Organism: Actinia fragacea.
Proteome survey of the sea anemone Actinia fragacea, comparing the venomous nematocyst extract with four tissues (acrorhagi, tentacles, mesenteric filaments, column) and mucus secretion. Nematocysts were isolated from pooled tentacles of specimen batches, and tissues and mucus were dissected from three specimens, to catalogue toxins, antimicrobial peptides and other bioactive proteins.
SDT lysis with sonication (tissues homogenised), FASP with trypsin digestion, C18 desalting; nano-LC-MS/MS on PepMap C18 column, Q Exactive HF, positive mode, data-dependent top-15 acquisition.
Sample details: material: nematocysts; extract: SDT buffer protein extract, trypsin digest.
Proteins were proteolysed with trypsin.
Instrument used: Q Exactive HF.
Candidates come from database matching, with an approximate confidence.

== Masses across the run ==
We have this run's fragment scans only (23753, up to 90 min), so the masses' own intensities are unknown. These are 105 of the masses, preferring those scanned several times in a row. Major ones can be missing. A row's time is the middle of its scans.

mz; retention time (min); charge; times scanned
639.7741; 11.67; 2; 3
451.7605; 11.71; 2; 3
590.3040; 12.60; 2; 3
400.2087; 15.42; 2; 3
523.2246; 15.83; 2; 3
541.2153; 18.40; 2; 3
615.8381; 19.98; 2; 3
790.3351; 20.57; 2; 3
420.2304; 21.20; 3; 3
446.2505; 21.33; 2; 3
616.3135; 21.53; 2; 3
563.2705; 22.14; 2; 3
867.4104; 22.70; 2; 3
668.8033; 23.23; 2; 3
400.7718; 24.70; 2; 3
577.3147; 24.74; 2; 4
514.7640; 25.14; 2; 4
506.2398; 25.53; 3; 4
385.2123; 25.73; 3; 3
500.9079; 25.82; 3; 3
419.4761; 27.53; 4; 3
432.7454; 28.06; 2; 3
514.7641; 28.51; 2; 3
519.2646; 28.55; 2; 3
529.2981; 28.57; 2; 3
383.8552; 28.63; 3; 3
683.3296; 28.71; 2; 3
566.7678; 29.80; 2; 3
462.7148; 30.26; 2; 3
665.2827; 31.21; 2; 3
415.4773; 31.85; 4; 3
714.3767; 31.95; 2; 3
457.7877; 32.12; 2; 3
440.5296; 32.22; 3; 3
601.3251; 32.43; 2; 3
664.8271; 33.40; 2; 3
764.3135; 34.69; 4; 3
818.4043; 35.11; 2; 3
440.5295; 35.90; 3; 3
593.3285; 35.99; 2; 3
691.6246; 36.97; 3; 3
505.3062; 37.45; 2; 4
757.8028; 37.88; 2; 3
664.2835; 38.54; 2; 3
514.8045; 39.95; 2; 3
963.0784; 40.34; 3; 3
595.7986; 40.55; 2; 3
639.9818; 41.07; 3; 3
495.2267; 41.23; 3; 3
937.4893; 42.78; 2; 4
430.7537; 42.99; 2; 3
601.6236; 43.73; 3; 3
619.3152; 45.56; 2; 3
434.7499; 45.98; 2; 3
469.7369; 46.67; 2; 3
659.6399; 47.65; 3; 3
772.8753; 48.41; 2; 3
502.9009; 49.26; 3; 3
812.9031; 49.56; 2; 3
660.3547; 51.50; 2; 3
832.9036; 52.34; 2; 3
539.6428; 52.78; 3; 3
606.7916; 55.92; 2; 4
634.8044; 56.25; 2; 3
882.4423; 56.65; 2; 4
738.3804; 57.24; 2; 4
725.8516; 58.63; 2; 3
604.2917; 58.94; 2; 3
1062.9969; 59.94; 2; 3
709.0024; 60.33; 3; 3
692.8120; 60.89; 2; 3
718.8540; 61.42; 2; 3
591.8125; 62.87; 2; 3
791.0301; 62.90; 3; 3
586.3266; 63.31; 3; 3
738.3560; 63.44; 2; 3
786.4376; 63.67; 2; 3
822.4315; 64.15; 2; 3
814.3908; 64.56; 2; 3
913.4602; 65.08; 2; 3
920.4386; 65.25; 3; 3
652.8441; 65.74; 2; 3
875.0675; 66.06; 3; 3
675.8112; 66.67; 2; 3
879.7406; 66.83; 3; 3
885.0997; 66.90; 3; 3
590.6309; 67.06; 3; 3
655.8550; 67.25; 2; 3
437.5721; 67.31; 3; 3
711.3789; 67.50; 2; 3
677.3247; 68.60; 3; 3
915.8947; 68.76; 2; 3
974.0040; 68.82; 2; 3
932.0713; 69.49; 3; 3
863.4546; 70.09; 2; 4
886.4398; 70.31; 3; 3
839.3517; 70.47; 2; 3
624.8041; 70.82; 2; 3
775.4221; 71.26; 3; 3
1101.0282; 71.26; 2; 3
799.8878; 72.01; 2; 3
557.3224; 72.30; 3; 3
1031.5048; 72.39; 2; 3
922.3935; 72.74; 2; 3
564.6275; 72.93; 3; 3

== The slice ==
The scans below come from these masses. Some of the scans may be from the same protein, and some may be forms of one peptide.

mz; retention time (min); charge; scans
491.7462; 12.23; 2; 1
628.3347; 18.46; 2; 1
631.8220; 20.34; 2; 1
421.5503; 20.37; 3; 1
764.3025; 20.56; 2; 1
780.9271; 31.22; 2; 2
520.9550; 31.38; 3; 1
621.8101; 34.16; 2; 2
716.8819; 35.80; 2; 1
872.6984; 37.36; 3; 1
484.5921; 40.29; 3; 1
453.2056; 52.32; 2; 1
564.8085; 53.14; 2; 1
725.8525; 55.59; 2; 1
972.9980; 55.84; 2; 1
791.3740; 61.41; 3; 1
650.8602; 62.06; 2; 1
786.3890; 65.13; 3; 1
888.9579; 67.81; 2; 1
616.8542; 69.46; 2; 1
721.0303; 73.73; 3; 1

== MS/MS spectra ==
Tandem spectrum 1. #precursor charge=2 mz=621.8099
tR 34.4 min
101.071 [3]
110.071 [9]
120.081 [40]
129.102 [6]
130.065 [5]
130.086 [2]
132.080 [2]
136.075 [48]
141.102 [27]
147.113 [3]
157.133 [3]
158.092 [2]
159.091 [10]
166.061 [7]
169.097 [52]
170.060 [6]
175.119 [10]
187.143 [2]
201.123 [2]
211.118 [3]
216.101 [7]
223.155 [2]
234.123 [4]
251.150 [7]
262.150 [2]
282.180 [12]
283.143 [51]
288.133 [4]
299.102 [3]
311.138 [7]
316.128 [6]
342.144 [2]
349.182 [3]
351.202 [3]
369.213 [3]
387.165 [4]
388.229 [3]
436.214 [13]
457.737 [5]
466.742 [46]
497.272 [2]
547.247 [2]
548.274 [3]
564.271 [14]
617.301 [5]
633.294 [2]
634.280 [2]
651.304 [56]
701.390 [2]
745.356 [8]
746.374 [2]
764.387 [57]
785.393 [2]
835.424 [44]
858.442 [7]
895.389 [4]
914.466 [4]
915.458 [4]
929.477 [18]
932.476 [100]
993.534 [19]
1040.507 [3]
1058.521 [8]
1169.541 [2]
Peptide matches:
1. FYPALSQSSSR (high, 99%)
Protein: Uncharacterized protein LOC116289387 isoform X1 (LOC116289387, A0A6P8H6X5, Actinia tenebrosa)
Fragment ions: 175.12 = y1, 262.15 = y2, 349.18 = y3, 436.21 = y4, 564.27 = y5, 651.30 = y6, 764.39 = y7, 835.42 = y8, 932.48 = y9, 466.74 = y9 2+, 548.27 = y10 2+, 311.14 = b2, 158.09 = y1-NH3, 547.25 = y5-NH3, 633.29 = y6-H2O, 634.28 = y6-NH3, 746.37 = y7-H2O, 914.47 = y9-H2O, 915.46 = y9-NH3, 457.74 = y9-H2O 2+, 283.14 = a2, 141.10 = int. PA-CO, 169.10 = int. PA, 201.12 = int. LS, 282.18 = int. PAL, 369.21 = int. PALS, 497.27 = int. PALSQ, 101.07 = Q immonium, 120.08 = F immonium, 136.08 = Y immonium

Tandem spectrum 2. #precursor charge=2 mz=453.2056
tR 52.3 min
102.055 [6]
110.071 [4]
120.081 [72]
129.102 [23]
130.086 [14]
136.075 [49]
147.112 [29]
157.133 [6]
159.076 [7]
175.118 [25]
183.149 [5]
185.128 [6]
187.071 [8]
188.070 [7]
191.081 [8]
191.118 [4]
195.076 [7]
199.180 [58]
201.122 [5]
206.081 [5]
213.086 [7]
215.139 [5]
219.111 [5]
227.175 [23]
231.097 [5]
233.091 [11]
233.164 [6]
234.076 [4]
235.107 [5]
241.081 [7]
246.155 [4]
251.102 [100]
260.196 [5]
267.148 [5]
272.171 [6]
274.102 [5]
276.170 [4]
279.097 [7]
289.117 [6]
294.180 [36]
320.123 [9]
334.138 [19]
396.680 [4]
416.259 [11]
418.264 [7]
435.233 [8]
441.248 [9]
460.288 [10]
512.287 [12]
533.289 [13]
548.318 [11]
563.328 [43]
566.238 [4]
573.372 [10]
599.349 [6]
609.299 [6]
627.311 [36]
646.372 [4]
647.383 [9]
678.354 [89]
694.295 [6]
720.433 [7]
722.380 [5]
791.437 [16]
Peptide matches:
1. DYDAFFK (high, 99%)
Protein: Group XV phospholipase A2-like (LOC116306941, A0A6P8J4M4, Actinia tenebrosa)
Fragment ions: 147.11 = y1, 294.18 = y2, 441.25 = y3, 512.29 = y4, 627.31 = y5, 279.10 = b2, 129.10 = y1-H2O, 130.09 = y1-NH3, 276.17 = y2-H2O, 609.30 = y5-H2O, 251.10 = a2, 334.14 = int. DAF, 120.08 = F immonium, 136.08 = Y immonium

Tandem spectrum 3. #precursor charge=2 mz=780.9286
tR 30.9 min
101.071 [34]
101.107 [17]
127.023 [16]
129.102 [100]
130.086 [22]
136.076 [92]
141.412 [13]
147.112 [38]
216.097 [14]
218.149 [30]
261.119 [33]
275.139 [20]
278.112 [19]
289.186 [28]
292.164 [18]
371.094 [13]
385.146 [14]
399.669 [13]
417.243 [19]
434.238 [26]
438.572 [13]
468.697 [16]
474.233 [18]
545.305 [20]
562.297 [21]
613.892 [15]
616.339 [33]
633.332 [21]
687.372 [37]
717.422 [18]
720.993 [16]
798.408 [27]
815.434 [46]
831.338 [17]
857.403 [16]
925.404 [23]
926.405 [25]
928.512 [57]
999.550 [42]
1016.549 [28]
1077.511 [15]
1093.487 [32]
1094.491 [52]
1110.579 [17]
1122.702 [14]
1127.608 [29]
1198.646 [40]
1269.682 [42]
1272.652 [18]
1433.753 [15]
Peptide matches:
1. KYAAQALQAAQQAAK (high, 99%)
Protein: Uncharacterized protein LOC116289387 isoform X1 (LOC116289387, A0A6P8H6X5, Actinia tenebrosa)
Fragment ions: 147.11 = y1, 218.15 = y2, 289.19 = y3, 417.24 = y4, 545.31 = y5, 616.34 = y6, 687.37 = y7, 815.43 = y8, 928.51 = y9, 999.55 = y10, 1127.61 = y11, 1198.65 = y12, 1269.68 = y13, 292.16 = b2, 434.24 = b4, 562.30 = b5, 633.33 = b6, 1016.55 = b10, 1272.65 = b12, 129.10 = y1-H2O, 130.09 = y1-NH3, 798.41 = y8-NH3, 1110.58 = y11-NH3, 275.14 = b2-NH3, 101.11 = a1, 101.07 = Q immonium, 136.08 = Y immonium

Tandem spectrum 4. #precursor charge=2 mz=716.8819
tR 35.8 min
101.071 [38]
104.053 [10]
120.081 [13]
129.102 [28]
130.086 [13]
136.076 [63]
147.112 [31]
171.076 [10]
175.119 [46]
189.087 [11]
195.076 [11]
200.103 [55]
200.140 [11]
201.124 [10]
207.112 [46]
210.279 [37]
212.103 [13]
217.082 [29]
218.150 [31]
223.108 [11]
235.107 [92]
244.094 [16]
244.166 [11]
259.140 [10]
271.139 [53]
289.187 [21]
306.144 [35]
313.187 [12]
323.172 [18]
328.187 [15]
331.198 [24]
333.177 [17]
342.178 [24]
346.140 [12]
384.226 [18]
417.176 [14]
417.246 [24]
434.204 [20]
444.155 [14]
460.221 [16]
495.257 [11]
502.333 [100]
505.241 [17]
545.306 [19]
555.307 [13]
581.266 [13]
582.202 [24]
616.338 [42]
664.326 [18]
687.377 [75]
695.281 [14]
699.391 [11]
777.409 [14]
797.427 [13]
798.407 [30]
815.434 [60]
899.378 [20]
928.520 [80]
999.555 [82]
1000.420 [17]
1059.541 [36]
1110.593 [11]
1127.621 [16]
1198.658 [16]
Compared with scan 3, the neutral mass is about 128.09 Da lighter. The peaks in common include that scan's y5, y6, y7, y8, y9, y10, y11 and y12. Moved by the same mass: that scan's b4 to 306.14 (b3 here), b5 to 434.20 (b4 here), b6 to 505.24 (b5 here).
Peptide matches:
1. YAAQALQAAQQAAK (high, 99%)
Protein: Uncharacterized protein LOC116289387 isoform X1 (LOC116289387, A0A6P8H6X5, Actinia tenebrosa)
Fragment ions: 147.11 = y1, 218.15 = y2, 289.19 = y3, 417.25 = y4, 545.31 = y5, 616.34 = y6, 687.38 = y7, 815.43 = y8, 928.52 = y9, 999.56 = y10, 1127.62 = y11, 1198.66 = y12, 235.11 = b2, 306.14 = b3, 434.20 = b4, 505.24 = b5, 129.10 = y1-H2O, 130.09 = y1-NH3, 200.14 = y2-H2O, 201.12 = y2-NH3, 798.41 = y8-NH3, 1110.59 = y11-NH3, 417.18 = b4-NH3, 207.11 = a2, 200.10 = int. AQ, 271.14 = int. AAQ, 313.19 = int. QAL, 342.18 = int. AAQA, 384.23 = int. AQAL, 101.07 = Q immonium, 136.08 = Y immonium

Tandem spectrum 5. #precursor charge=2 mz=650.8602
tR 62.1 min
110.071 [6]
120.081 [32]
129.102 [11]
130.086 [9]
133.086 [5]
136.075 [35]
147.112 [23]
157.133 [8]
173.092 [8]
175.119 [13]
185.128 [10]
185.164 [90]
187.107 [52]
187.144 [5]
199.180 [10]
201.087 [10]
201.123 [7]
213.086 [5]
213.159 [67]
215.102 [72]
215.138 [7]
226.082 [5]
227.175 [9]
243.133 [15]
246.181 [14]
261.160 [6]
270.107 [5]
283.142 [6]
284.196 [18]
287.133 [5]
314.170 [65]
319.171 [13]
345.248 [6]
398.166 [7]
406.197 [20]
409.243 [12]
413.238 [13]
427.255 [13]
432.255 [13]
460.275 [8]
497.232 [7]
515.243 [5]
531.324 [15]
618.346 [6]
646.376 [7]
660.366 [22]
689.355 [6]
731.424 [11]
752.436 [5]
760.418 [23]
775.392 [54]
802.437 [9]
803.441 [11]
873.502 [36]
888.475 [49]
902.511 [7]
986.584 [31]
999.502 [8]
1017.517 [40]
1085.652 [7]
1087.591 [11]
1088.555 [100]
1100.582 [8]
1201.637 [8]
Peptide matches:
1. VLAEIDEVLGSR (high, 99%)
Protein: Cholesterol 24-hydroxylase-like (LOC116301076, A0A6P8IGZ1, Actinia tenebrosa)
Fragment ions: 175.12 = y1, 319.17 = y3, 432.26 = y4, 531.32 = y5, 660.37 = y6, 775.39 = y7, 888.48 = y8, 1017.52 = y9, 1088.56 = y10, 1201.64 = y11, 213.16 = b2, 284.20 = b3, 413.24 = b4, 999.50 = y9-H2O, 185.16 = a2, 157.13 = int. LA-CO, 173.09 = int. AE-CO, 185.13 = int. LA, 201.09 = int. AE, 215.14 = int. EI-CO, 243.13 = int. EI, 314.17 = int. LAE, 427.26 = int. LAEI

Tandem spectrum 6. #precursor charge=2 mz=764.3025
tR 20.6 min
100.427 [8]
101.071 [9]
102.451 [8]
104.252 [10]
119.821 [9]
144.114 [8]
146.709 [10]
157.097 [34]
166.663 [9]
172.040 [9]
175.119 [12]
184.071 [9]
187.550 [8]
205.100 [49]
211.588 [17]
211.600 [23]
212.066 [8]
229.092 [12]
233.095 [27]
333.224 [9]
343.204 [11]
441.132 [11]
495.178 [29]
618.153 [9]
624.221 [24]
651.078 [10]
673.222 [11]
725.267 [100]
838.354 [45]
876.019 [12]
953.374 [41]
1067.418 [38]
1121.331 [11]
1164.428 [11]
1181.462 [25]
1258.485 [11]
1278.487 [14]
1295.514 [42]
Peptide matches:
1. TMNNNDITEC(+57.02)C(+57.02)R (high, 99%)
Protein: D-glutamate cyclase, mitochondrial-like (LOC116306892, A0A6P8J4G5, Actinia tenebrosa)
Fragment ions: 175.12 = y1, 495.18 = y3, 624.22 = y4, 725.27 = y5, 838.35 = y6, 953.37 = y7, 1067.42 = y8, 1181.46 = y9, 1295.51 = y10, 233.10 = b2, 1164.43 = y9-NH3, 1278.49 = y10-NH3, 673.22 = b6-NH3, 205.10 = a2, 229.09 = int. NN

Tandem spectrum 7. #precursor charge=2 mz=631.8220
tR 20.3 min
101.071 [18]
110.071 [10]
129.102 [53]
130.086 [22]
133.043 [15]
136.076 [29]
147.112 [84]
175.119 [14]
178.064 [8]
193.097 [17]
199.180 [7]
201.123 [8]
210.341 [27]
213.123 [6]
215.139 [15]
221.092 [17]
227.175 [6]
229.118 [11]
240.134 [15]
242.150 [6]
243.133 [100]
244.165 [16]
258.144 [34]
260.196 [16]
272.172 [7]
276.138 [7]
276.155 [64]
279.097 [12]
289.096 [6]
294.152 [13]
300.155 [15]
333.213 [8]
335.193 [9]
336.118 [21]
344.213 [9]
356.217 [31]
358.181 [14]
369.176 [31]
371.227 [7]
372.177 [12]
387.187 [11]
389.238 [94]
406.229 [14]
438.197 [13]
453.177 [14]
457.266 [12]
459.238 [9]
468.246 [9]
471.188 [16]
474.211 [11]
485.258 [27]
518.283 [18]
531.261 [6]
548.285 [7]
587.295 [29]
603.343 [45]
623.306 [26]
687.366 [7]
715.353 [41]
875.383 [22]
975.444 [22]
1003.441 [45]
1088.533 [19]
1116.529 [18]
Peptide matches:
1. RGEMLQC(+57.02)QIK (high, 98%)
Protein: Uncharacterized protein LOC116289387 isoform X1 (LOC116289387, A0A6P8H6X5, Actinia tenebrosa)
Fragment ions: 147.11 = y1, 260.20 = y2, 548.29 = y4, 474.21 = b4, 587.30 = b5, 294.15 = b5 2+, 715.35 = b6, 358.18 = b6 2+, 875.38 = b7, 438.20 = b7 2+, 1003.44 = b8, 1116.53 = b9, 129.10 = y1-H2O, 130.09 = y1-NH3, 371.23 = y3-NH3, 531.26 = y4-NH3, 975.44 = a8, 1088.53 = a9, 623.31 = precursor-NH3 2+, 101.07 = Q immonium, 133.04 = C(cam) immonium

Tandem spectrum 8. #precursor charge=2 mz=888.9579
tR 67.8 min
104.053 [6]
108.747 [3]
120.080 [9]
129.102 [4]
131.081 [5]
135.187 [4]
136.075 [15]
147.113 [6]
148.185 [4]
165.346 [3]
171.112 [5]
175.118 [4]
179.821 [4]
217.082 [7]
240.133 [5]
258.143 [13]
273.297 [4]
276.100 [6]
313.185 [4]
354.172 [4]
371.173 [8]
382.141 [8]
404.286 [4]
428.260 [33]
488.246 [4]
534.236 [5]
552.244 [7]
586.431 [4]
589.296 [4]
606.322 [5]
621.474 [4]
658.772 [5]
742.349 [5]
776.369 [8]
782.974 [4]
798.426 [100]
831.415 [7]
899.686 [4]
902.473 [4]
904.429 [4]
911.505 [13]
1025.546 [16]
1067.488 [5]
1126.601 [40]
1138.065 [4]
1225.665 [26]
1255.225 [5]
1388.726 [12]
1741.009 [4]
Peptide matches:
1. AVSMYVTNIPC(+57.02)IPVGR (high, 99%)
Protein: D-glutamate cyclase, mitochondrial-like (LOC116306892, A0A6P8J4G5, Actinia tenebrosa)
Fragment ions: 175.12 = y1, 428.26 = y4, 798.43 = y7, 911.51 = y8, 1025.55 = y9, 1126.60 = y10, 1225.67 = y11, 1388.73 = y12, 171.11 = b2, 258.14 = b3, 552.24 = b5, 240.13 = b3-H2O, 371.17 = b4-H2O, 534.24 = b5-H2O, 382.14 = int. SMY, 104.05 = M immonium, 136.08 = Y immonium

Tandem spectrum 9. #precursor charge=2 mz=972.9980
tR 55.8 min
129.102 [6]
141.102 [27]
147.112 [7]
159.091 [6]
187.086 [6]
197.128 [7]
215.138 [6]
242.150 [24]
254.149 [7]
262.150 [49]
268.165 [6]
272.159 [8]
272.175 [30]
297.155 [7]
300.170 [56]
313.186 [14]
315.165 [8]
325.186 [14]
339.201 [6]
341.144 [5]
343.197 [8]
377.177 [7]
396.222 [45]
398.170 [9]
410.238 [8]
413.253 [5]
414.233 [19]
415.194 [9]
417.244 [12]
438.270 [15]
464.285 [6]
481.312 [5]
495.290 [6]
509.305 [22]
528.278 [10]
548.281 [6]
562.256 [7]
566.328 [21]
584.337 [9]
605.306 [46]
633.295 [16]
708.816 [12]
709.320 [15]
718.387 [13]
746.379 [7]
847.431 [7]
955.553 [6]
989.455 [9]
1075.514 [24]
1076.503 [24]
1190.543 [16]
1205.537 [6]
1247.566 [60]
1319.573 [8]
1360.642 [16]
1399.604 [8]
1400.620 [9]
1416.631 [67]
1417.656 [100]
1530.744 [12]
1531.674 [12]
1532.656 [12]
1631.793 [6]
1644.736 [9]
Peptide matches:
1. AAVATIGIGDGGNEIGMGNVK at M+1 (high, 99%)
Protein: D-glutamate cyclase, mitochondrial-like (LOC116306892, A0A6P8J4G5, Actinia tenebrosa)
Fragment ions: 147.11 = y1, 417.24 = y4, 548.28 = y5, 605.31 = y6, 718.39 = y7, 847.43 = y8, 1075.51 = y11, 1190.54 = y12, 1247.57 = y13, 1360.64 = y14, 1417.66 = y15, 1530.74 = y16, 1631.79 = y17, 242.15 = b3, 313.19 = b4, 414.23 = b5, 584.34 = b7, 129.10 = y1-H2O, 343.20 = y3-NH3, 396.22 = b5-H2O, 509.31 = b6-H2O, 566.33 = b7-H2O, 197.13 = int. TI-H2O, 215.14 = int. TI, 254.15 = int. VAT-H2O, 272.16 = int. VAT

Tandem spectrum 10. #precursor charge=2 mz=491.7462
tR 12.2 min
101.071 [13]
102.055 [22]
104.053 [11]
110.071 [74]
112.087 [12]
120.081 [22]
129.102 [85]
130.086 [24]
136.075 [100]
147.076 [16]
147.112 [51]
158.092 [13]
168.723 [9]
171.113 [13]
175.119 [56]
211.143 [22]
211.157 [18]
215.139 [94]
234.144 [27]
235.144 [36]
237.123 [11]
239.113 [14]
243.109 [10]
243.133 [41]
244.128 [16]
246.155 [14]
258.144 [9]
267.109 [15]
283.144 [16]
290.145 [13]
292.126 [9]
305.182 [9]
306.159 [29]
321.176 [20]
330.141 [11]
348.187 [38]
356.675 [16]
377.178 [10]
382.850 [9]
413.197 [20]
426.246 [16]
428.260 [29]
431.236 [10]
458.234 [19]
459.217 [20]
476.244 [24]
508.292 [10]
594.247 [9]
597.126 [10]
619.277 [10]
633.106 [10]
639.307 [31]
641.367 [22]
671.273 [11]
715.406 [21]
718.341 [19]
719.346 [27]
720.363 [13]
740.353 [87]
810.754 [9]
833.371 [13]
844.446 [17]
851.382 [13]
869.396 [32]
Peptide matches: no peptide assigned

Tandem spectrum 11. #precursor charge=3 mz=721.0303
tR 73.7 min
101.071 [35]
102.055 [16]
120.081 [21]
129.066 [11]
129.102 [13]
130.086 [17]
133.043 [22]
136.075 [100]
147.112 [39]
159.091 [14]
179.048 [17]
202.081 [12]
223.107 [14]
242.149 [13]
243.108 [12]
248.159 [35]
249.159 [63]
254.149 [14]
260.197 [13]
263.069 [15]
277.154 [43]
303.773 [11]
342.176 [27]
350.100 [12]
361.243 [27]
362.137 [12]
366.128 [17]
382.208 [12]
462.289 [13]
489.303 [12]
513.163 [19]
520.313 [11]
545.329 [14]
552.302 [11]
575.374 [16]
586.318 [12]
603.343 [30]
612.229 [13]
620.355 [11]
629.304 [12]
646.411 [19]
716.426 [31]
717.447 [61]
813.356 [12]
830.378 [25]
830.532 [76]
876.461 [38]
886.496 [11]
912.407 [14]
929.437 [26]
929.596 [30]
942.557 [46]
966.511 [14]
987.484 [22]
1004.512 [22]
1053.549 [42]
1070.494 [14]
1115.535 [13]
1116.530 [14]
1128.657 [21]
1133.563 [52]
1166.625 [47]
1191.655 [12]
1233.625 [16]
Peptide matches:
1. VNQWTSNVVEQC(+57.02)LNQLTK (high, 99%)
Protein: Dynein light chain Tctex-type 1 (LOC116292214, A0A6P8HRM8, Actinia tenebrosa)
Fragment ions: 147.11 = y1, 248.16 = y2, 361.24 = y3, 489.30 = y4, 603.34 = y5, 716.43 = y6, 876.46 = y7, 1004.51 = y8, 1133.56 = y9, 342.18 = b3, 629.30 = b5, 830.38 = b7, 929.44 = b8, 129.10 = y1-H2O, 130.09 = y1-NH3, 586.32 = y5-NH3, 987.48 = y8-NH3, 1115.54 = y9-H2O, 1116.53 = y9-NH3, 813.36 = b7-NH3, 912.41 = b8-NH3, 101.07 = Q immonium, 102.06 = E immonium, 133.04 = C(cam) immonium, 159.09 = W immonium

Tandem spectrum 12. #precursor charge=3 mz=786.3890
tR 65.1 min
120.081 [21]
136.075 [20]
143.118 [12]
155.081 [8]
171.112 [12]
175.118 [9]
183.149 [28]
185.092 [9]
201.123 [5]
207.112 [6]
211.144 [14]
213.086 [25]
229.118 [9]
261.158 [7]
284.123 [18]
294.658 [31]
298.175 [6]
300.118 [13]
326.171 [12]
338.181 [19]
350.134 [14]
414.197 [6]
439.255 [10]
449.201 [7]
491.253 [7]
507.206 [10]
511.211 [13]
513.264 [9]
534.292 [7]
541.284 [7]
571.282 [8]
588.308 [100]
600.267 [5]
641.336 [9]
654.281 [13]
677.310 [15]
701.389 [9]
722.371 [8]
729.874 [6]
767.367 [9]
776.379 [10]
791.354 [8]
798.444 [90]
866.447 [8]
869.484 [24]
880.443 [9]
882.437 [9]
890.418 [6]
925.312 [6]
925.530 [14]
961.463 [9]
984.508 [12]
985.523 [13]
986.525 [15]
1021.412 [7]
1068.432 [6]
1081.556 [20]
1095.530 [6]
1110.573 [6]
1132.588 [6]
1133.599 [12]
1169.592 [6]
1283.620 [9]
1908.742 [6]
Peptide matches:
1. VAYDLDVNAIDSPDAPIPTNTR (high, 99%)
Protein: Cholesterol 24-hydroxylase-like (LOC116301076, A0A6P8IGZ1, Actinia tenebrosa)
Fragment ions: 175.12 = y1, 491.25 = y4, 588.31 = y5, 294.66 = y5 2+, 701.39 = y6, 798.44 = y7, 869.48 = y8, 984.51 = y9, 1081.56 = y10, 541.28 = y10 2+, 1283.62 = y12, 171.11 = b2, 449.20 = b4, 677.31 = b6, 776.38 = b7, 890.42 = b8, 961.46 = b9, 571.28 = y5-NH3, 143.12 = a2, 183.15 = int. PI-CO, 185.09 = int. SP, 201.12 = int. DL-CO, 211.14 = int. PI, 213.09 = int. PD, 229.12 = int. DL, 284.12 = int. PDA, 300.12 = int. DSP, 350.13 = int. AYD, 414.20 = int. NAID, 507.21 = int. YDLD, 136.08 = Y immonium

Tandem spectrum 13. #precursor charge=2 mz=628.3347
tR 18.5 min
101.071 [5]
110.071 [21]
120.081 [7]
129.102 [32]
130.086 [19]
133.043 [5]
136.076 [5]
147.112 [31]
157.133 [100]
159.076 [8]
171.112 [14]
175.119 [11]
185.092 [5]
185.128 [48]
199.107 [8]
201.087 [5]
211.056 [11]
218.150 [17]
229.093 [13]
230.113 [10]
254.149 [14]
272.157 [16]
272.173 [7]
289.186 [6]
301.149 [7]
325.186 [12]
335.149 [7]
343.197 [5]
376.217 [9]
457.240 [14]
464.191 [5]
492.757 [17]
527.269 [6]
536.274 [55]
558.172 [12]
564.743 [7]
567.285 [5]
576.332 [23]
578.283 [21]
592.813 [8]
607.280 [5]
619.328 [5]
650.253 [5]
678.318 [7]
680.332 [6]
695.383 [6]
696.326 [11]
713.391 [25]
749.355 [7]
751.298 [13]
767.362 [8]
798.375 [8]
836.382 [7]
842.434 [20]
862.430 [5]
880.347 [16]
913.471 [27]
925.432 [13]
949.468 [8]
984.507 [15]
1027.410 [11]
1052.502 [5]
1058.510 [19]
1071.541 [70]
Peptide matches: none found

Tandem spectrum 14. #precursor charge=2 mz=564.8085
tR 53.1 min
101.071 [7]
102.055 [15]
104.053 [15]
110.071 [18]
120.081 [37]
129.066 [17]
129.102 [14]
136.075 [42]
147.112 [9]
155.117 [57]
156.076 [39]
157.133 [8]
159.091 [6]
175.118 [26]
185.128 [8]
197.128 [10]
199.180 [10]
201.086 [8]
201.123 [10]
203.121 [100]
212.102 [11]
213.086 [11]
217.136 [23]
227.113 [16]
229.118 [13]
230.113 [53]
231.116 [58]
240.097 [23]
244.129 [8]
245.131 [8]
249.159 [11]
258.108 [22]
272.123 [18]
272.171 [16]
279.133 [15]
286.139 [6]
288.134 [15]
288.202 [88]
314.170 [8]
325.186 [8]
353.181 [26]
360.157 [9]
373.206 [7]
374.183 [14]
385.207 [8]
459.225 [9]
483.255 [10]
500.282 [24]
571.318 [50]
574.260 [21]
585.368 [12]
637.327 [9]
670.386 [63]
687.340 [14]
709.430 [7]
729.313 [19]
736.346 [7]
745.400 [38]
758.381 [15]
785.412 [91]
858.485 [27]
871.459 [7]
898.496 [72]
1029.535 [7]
Peptide matches:
1. VMIDVAPDLR (high, 99%)
Protein: Synaptic functional regulator FMR1-like (LOC116294083, A0A6P8HXS9, Actinia tenebrosa)
Fragment ions: 175.12 = y1, 288.20 = y2, 500.28 = y4, 571.32 = y5, 670.39 = y6, 785.41 = y7, 898.50 = y8, 1029.54 = y9, 231.12 = b2, 459.23 = b4, 483.26 = y4-NH3, 203.12 = a2, 201.12 = int. ID-CO, 213.09 = int. PD, 217.14 = int. MI-CO, 229.12 = int. ID, 245.13 = int. MI, 286.14 = int. DVA, 360.16 = int. MID, 104.05 = M immonium

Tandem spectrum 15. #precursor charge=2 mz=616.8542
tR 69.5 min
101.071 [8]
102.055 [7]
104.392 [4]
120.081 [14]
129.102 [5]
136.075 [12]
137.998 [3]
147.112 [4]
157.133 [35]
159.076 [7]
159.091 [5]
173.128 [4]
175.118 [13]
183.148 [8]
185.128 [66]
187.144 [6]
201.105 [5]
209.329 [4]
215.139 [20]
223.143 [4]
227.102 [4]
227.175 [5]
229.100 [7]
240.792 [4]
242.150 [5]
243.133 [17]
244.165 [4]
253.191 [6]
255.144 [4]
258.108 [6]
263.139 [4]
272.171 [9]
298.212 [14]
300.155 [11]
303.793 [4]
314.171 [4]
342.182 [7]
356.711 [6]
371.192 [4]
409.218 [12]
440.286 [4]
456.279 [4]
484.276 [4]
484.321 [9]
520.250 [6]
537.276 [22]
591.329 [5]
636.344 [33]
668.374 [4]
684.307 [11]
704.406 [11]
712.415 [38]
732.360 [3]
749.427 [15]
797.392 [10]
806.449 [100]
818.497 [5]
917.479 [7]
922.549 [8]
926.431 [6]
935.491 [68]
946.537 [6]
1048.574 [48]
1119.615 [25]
Peptide matches:
1. IALEGLVQSFR (high, 99%)
Protein: Cholesterol 24-hydroxylase-like (LOC116301076, A0A6P8IGZ1, Actinia tenebrosa)
Fragment ions: 175.12 = y1, 409.22 = y3, 537.28 = y4, 636.34 = y5, 749.43 = y6, 806.45 = y7, 935.49 = y8, 1048.57 = y9, 1119.62 = y10, 185.13 = b2, 298.21 = b3, 484.28 = b5, 520.25 = y4-NH3, 917.48 = y8-H2O, 157.13 = a2, 456.28 = a5, 215.14 = int. LE-CO, 243.13 = int. LE, 300.16 = int. LEG, 314.17 = int. ALE, 371.19 = int. ALEG, 101.07 = Q immonium, 102.06 = E immonium, 120.08 = F immonium

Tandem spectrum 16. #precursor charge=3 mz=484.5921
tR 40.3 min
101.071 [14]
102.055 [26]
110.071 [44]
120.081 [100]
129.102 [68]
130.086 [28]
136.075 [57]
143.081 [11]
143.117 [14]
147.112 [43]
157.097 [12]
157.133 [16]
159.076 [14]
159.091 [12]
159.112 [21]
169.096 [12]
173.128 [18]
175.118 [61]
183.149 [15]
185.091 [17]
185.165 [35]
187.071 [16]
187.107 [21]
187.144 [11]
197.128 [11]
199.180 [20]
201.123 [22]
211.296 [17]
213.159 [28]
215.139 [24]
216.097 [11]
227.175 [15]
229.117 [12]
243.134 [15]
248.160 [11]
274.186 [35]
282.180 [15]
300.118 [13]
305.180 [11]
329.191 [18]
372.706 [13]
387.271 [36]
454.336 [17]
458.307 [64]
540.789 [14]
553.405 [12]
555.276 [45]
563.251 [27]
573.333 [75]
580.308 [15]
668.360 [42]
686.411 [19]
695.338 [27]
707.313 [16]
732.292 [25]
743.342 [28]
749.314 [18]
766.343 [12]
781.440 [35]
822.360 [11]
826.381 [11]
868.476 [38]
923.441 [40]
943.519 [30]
Peptide matches:
1. NGSIHGAELDALVR (high, 99%)
Protein: Calretinin-like isoform X1 (LOC116306418, A0A6P8IY05, Actinia tenebrosa)
Fragment ions: 175.12 = y1, 274.19 = y2, 387.27 = y3, 458.31 = y4, 573.33 = y5, 686.41 = y6, 943.52 = y9, 540.79 = y10 2+, 766.34 = b8, 868.48 = y8-H2O, 749.31 = b8-NH3, 102.06 = E immonium, 110.07 = H immonium

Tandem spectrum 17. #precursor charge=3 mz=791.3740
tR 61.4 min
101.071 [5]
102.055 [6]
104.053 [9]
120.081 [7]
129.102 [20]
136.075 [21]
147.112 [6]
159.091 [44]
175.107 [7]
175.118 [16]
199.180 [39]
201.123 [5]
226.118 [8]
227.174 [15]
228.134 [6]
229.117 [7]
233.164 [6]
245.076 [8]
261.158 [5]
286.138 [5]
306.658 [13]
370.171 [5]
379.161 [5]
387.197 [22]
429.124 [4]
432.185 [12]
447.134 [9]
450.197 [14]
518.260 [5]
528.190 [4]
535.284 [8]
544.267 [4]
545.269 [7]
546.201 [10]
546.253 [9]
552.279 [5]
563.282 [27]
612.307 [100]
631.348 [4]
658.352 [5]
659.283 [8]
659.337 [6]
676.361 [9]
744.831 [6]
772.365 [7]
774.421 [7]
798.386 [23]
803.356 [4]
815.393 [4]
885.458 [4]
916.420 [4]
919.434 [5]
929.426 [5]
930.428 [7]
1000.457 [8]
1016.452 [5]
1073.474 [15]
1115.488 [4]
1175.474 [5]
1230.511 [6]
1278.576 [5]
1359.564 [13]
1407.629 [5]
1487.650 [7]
Peptide matches:
1. IIDDSEVLKEDDAMWPQPDR (high, 99%)
Protein: Protein mago nashi homolog (LOC116287757, A0A6P8H409, Actinia tenebrosa)
Fragment ions: 175.12 = y1, 387.20 = y3, 612.31 = y5, 306.66 = y5 2+, 798.39 = y6, 929.43 = y7, 1000.46 = y8, 1115.49 = y9, 1230.51 = y10, 1359.56 = y11, 1487.65 = y12, 1073.47 = y18 2+, 227.17 = b2, 772.37 = b7, 885.46 = b8, 370.17 = y3-NH3, 563.28 = b10-NH3 2+, 199.18 = a2, 201.12 = int. ID-CO, 226.12 = int. PQ, 229.12 = int. ID, 245.08 = int. ED, 447.13 = int. DDSE, 101.07 = Q immonium, 102.06 = E immonium, 104.05 = M immonium, 159.09 = W immonium

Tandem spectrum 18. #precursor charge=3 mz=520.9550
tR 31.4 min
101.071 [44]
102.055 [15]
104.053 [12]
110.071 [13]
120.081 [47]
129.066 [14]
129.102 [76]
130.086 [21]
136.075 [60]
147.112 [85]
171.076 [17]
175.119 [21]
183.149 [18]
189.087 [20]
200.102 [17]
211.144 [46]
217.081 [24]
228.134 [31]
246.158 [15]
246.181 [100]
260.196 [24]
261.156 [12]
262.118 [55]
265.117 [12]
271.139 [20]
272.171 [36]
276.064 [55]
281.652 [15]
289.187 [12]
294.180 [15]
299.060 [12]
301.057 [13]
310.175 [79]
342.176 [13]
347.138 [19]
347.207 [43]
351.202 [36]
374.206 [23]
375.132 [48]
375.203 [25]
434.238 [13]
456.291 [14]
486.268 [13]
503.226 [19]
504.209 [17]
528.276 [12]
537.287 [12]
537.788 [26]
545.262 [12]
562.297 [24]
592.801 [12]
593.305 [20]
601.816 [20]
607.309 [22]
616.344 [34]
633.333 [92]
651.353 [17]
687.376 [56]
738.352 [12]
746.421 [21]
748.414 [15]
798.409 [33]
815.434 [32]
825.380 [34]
The same neutral mass as scan 3, at another charge and at about the same time. Shared peaks include that scan's b4, b5, b6, y1, y3, y6, y7 and y8.
Peptide matches:
1. KYAAQALQAAQQAAK (high, 99%)
Protein: Uncharacterized protein LOC116289387 isoform X1 (LOC116289387, A0A6P8H6X5, Actinia tenebrosa)
Fragment ions: 147.11 = y1, 289.19 = y3, 616.34 = y6, 687.38 = y7, 815.43 = y8, 434.24 = b4, 562.30 = b5, 281.65 = b5 2+, 633.33 = b6, 746.42 = b7, 129.10 = y1-H2O, 130.09 = y1-NH3, 528.28 = y5-NH3, 798.41 = y8-NH3, 271.14 = int. AAQ, 342.18 = int. AAQA, 101.07 = Q immonium, 136.08 = Y immonium

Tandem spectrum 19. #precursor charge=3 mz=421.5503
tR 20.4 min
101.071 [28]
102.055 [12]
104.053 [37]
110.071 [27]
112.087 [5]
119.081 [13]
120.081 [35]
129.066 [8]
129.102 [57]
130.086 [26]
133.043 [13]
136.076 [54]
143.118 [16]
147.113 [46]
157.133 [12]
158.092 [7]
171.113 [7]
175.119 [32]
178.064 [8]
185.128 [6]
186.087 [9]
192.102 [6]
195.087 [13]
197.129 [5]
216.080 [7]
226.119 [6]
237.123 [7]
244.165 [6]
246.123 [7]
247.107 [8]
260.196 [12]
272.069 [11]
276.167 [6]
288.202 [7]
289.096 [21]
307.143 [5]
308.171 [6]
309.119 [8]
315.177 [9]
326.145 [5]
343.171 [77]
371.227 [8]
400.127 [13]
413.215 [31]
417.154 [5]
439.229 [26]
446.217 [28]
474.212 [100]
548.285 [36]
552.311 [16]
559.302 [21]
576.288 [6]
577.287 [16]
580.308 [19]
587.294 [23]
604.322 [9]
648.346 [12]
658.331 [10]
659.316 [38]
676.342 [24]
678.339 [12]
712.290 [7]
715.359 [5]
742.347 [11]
The same neutral mass as scan 7, at another charge and at about the same time. The peaks in common include that scan's b4, b5, b6, y1, y2 and y4.
Peptide matches:
1. RGEMLQC(+57.02)QIK (high, 99%)
Protein: Uncharacterized protein LOC116289387 isoform X1 (LOC116289387, A0A6P8H6X5, Actinia tenebrosa)
Fragment ions: 147.11 = y1, 260.20 = y2, 548.29 = y4, 676.34 = y5, 343.17 = b3, 474.21 = b4, 587.29 = b5, 715.36 = b6, 129.10 = y1-H2O, 130.09 = y1-NH3, 371.23 = y3-NH3, 659.32 = y5-NH3, 326.15 = b3-NH3, 315.18 = a3, 446.22 = a4, 559.30 = a5, 417.15 = int. QC(+57.02)Q, 101.07 = Q immonium, 102.06 = E immonium, 104.05 = M immonium, 112.09 = R-NH3 immonium, 133.04 = C(cam) immonium

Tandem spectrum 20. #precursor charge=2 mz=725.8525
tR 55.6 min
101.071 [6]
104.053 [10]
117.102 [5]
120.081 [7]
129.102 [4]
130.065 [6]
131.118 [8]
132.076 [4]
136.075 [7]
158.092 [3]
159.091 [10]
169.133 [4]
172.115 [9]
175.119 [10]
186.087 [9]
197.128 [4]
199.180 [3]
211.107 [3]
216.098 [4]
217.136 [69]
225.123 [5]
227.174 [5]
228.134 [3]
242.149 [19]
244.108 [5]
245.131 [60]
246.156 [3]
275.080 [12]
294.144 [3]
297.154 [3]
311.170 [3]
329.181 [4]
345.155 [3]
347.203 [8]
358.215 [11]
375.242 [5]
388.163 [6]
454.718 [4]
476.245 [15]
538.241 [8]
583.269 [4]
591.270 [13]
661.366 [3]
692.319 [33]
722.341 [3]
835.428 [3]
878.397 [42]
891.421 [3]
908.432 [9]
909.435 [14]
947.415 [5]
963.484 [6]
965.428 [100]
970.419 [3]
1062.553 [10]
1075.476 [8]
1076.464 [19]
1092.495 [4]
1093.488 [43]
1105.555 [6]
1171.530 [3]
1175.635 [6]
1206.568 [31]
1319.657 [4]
Peptide matches:
1. MLLQSWTDETAR (high, 99%)
Protein: Synaptic functional regulator FMR1-like (LOC116294083, A0A6P8HXS9, Actinia tenebrosa)
Fragment ions: 175.12 = y1, 246.16 = y2, 347.20 = y3, 476.25 = y4, 591.27 = y5, 692.32 = y6, 878.40 = y7, 965.43 = y8, 1093.49 = y9, 1206.57 = y10, 1319.66 = y11, 245.13 = b2, 358.22 = b3, 158.09 = y1-NH3, 947.42 = y8-H2O, 1075.48 = y9-H2O, 1076.46 = y9-NH3, 538.24 = y9-H2O 2+, 217.14 = a2, 199.18 = int. LL-CO, 216.10 = int. QS, 227.17 = int. LL, 242.15 = int. LQ, 311.17 = int. LQS-H2O, 329.18 = int. LQS, 101.07 = Q immonium, 104.05 = M immonium, 159.09 = W immonium
Probably mixed in: NC(+57.02)IVQIDSTPFR (2+, m/z 725.36): 275.08 = b2, 388.16 = b3, 722.34 = y6, 835.43 = y7, 963.48 = y8, 1062.55 = y9, 1175.64 = y10

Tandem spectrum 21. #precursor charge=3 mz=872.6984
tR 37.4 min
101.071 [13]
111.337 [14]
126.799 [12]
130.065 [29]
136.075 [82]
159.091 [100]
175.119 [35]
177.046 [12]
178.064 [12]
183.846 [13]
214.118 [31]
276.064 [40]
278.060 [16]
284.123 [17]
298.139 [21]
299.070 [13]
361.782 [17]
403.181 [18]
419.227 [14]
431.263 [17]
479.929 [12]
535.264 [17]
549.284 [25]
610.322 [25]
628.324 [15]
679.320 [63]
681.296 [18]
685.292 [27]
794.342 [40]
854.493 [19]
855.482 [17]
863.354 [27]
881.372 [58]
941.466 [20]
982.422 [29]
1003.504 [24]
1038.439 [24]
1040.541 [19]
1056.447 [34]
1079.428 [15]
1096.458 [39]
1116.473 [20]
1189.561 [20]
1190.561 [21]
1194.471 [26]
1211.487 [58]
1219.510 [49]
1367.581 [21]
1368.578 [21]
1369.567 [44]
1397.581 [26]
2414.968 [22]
Peptide matches:
1. NGAGLHTASSC(+57.02)YWDNTSDGSC(+57.02)TVR (fairly high, 90%)
Protein: Dynein light chain Tctex-type 1 (LOC116292214, A0A6P8HRM8, Actinia tenebrosa)
Fragment ions: 175.12 = y1, 535.26 = y4, 679.32 = y6, 794.34 = y7, 881.37 = y8, 982.42 = y9, 1096.46 = y10, 1211.49 = y11, 1397.58 = y12, 1056.45 = b11, 1219.51 = b12, 863.35 = y8-H2O, 1079.43 = y10-NH3, 1194.47 = y11-NH3, 1038.44 = b11-H2O, 136.08 = Y immonium, 159.09 = W immonium

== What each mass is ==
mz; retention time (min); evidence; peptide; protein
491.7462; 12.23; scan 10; unknown; -
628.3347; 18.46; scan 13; unknown; -
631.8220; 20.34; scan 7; RGEMLQC(+57.02)QIK; Uncharacterized protein LOC116289387 isoform X1 (A0A6P8H6X5)
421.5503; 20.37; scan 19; RGEMLQC(+57.02)QIK; Uncharacterized protein LOC116289387 isoform X1 (A0A6P8H6X5)
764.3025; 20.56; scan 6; TMNNNDITEC(+57.02)C(+57.02)R; D-glutamate cyclase, mitochondrial-like (A0A6P8J4G5)
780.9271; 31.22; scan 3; KYAAQALQAAQQAAK; Uncharacterized protein LOC116289387 isoform X1 (A0A6P8H6X5)
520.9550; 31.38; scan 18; KYAAQALQAAQQAAK; Uncharacterized protein LOC116289387 isoform X1 (A0A6P8H6X5)
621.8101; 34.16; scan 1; FYPALSQSSSR; Uncharacterized protein LOC116289387 isoform X1 (A0A6P8H6X5)
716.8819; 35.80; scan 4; YAAQALQAAQQAAK; Uncharacterized protein LOC116289387 isoform X1 (A0A6P8H6X5)
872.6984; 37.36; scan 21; NGAGLHTASSC(+57.02)YWDNTSDGSC(+57.02)TVR; Dynein light chain Tctex-type 1 (A0A6P8HRM8)
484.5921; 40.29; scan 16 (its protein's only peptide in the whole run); NGSIHGAELDALVR; Calretinin-like isoform X1 (A0A6P8IY05) (rests on one peptide)
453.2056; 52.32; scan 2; DYDAFFK; Group XV phospholipase A2-like (A0A6P8J4M4)
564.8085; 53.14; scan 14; VMIDVAPDLR; Synaptic functional regulator FMR1-like (A0A6P8HXS9)
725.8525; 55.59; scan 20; MLLQSWTDETAR; Synaptic functional regulator FMR1-like (A0A6P8HXS9)
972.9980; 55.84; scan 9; AAVATIGIGDGGNEIGMGNVK at M+1; D-glutamate cyclase, mitochondrial-like (A0A6P8J4G5)
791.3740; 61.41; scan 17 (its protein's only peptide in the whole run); IIDDSEVLKEDDAMWPQPDR; Protein mago nashi homolog (A0A6P8H409) (rests on one peptide)
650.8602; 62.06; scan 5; VLAEIDEVLGSR; Cholesterol 24-hydroxylase-like (A0A6P8IGZ1)
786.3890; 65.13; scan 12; VAYDLDVNAIDSPDAPIPTNTR; Cholesterol 24-hydroxylase-like (A0A6P8IGZ1)
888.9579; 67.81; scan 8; AVSMYVTNIPC(+57.02)IPVGR; D-glutamate cyclase, mitochondrial-like (A0A6P8J4G5)
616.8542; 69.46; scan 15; IALEGLVQSFR; Cholesterol 24-hydroxylase-like (A0A6P8IGZ1)
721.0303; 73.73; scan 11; VNQWTSNVVEQC(+57.02)LNQLTK; Dynein light chain Tctex-type 1 (A0A6P8HRM8)

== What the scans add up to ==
- Scans 1, 3, 4, 7, 18 and 19: 4 peptides of Uncharacterized protein LOC116289387 isoform X1 (LOC116289387, A0A6P8H6X5, Actinia tenebrosa). These scans cover residues 78-92, 228-238 and 257-266 of its 415 residues.
- Scans 5, 12 and 15: 3 peptides of Cholesterol 24-hydroxylase-like (LOC116301076, A0A6P8IGZ1, Actinia tenebrosa). These scans cover residues 198-230 and 334-345 of its 497 residues.
- Scans 6, 8 and 9: 3 peptides of D-glutamate cyclase, mitochondrial-like (LOC116306892, A0A6P8J4G5, Actinia tenebrosa). These scans cover residues 151-166, 463-474 and 493-513 of its 642 residues.
- Scans 11 and 21: 2 peptides of Dynein light chain Tctex-type 1 (LOC116292214, A0A6P8HRM8, Actinia tenebrosa). These scans cover residues 39-56 and 73-96 of its 113 residues.
- Scans 14 and 20: 2 peptides of Synaptic functional regulator FMR1-like (LOC116294083, A0A6P8HXS9, Actinia tenebrosa). These scans cover residues 129-138 and 196-207 of its 700 residues.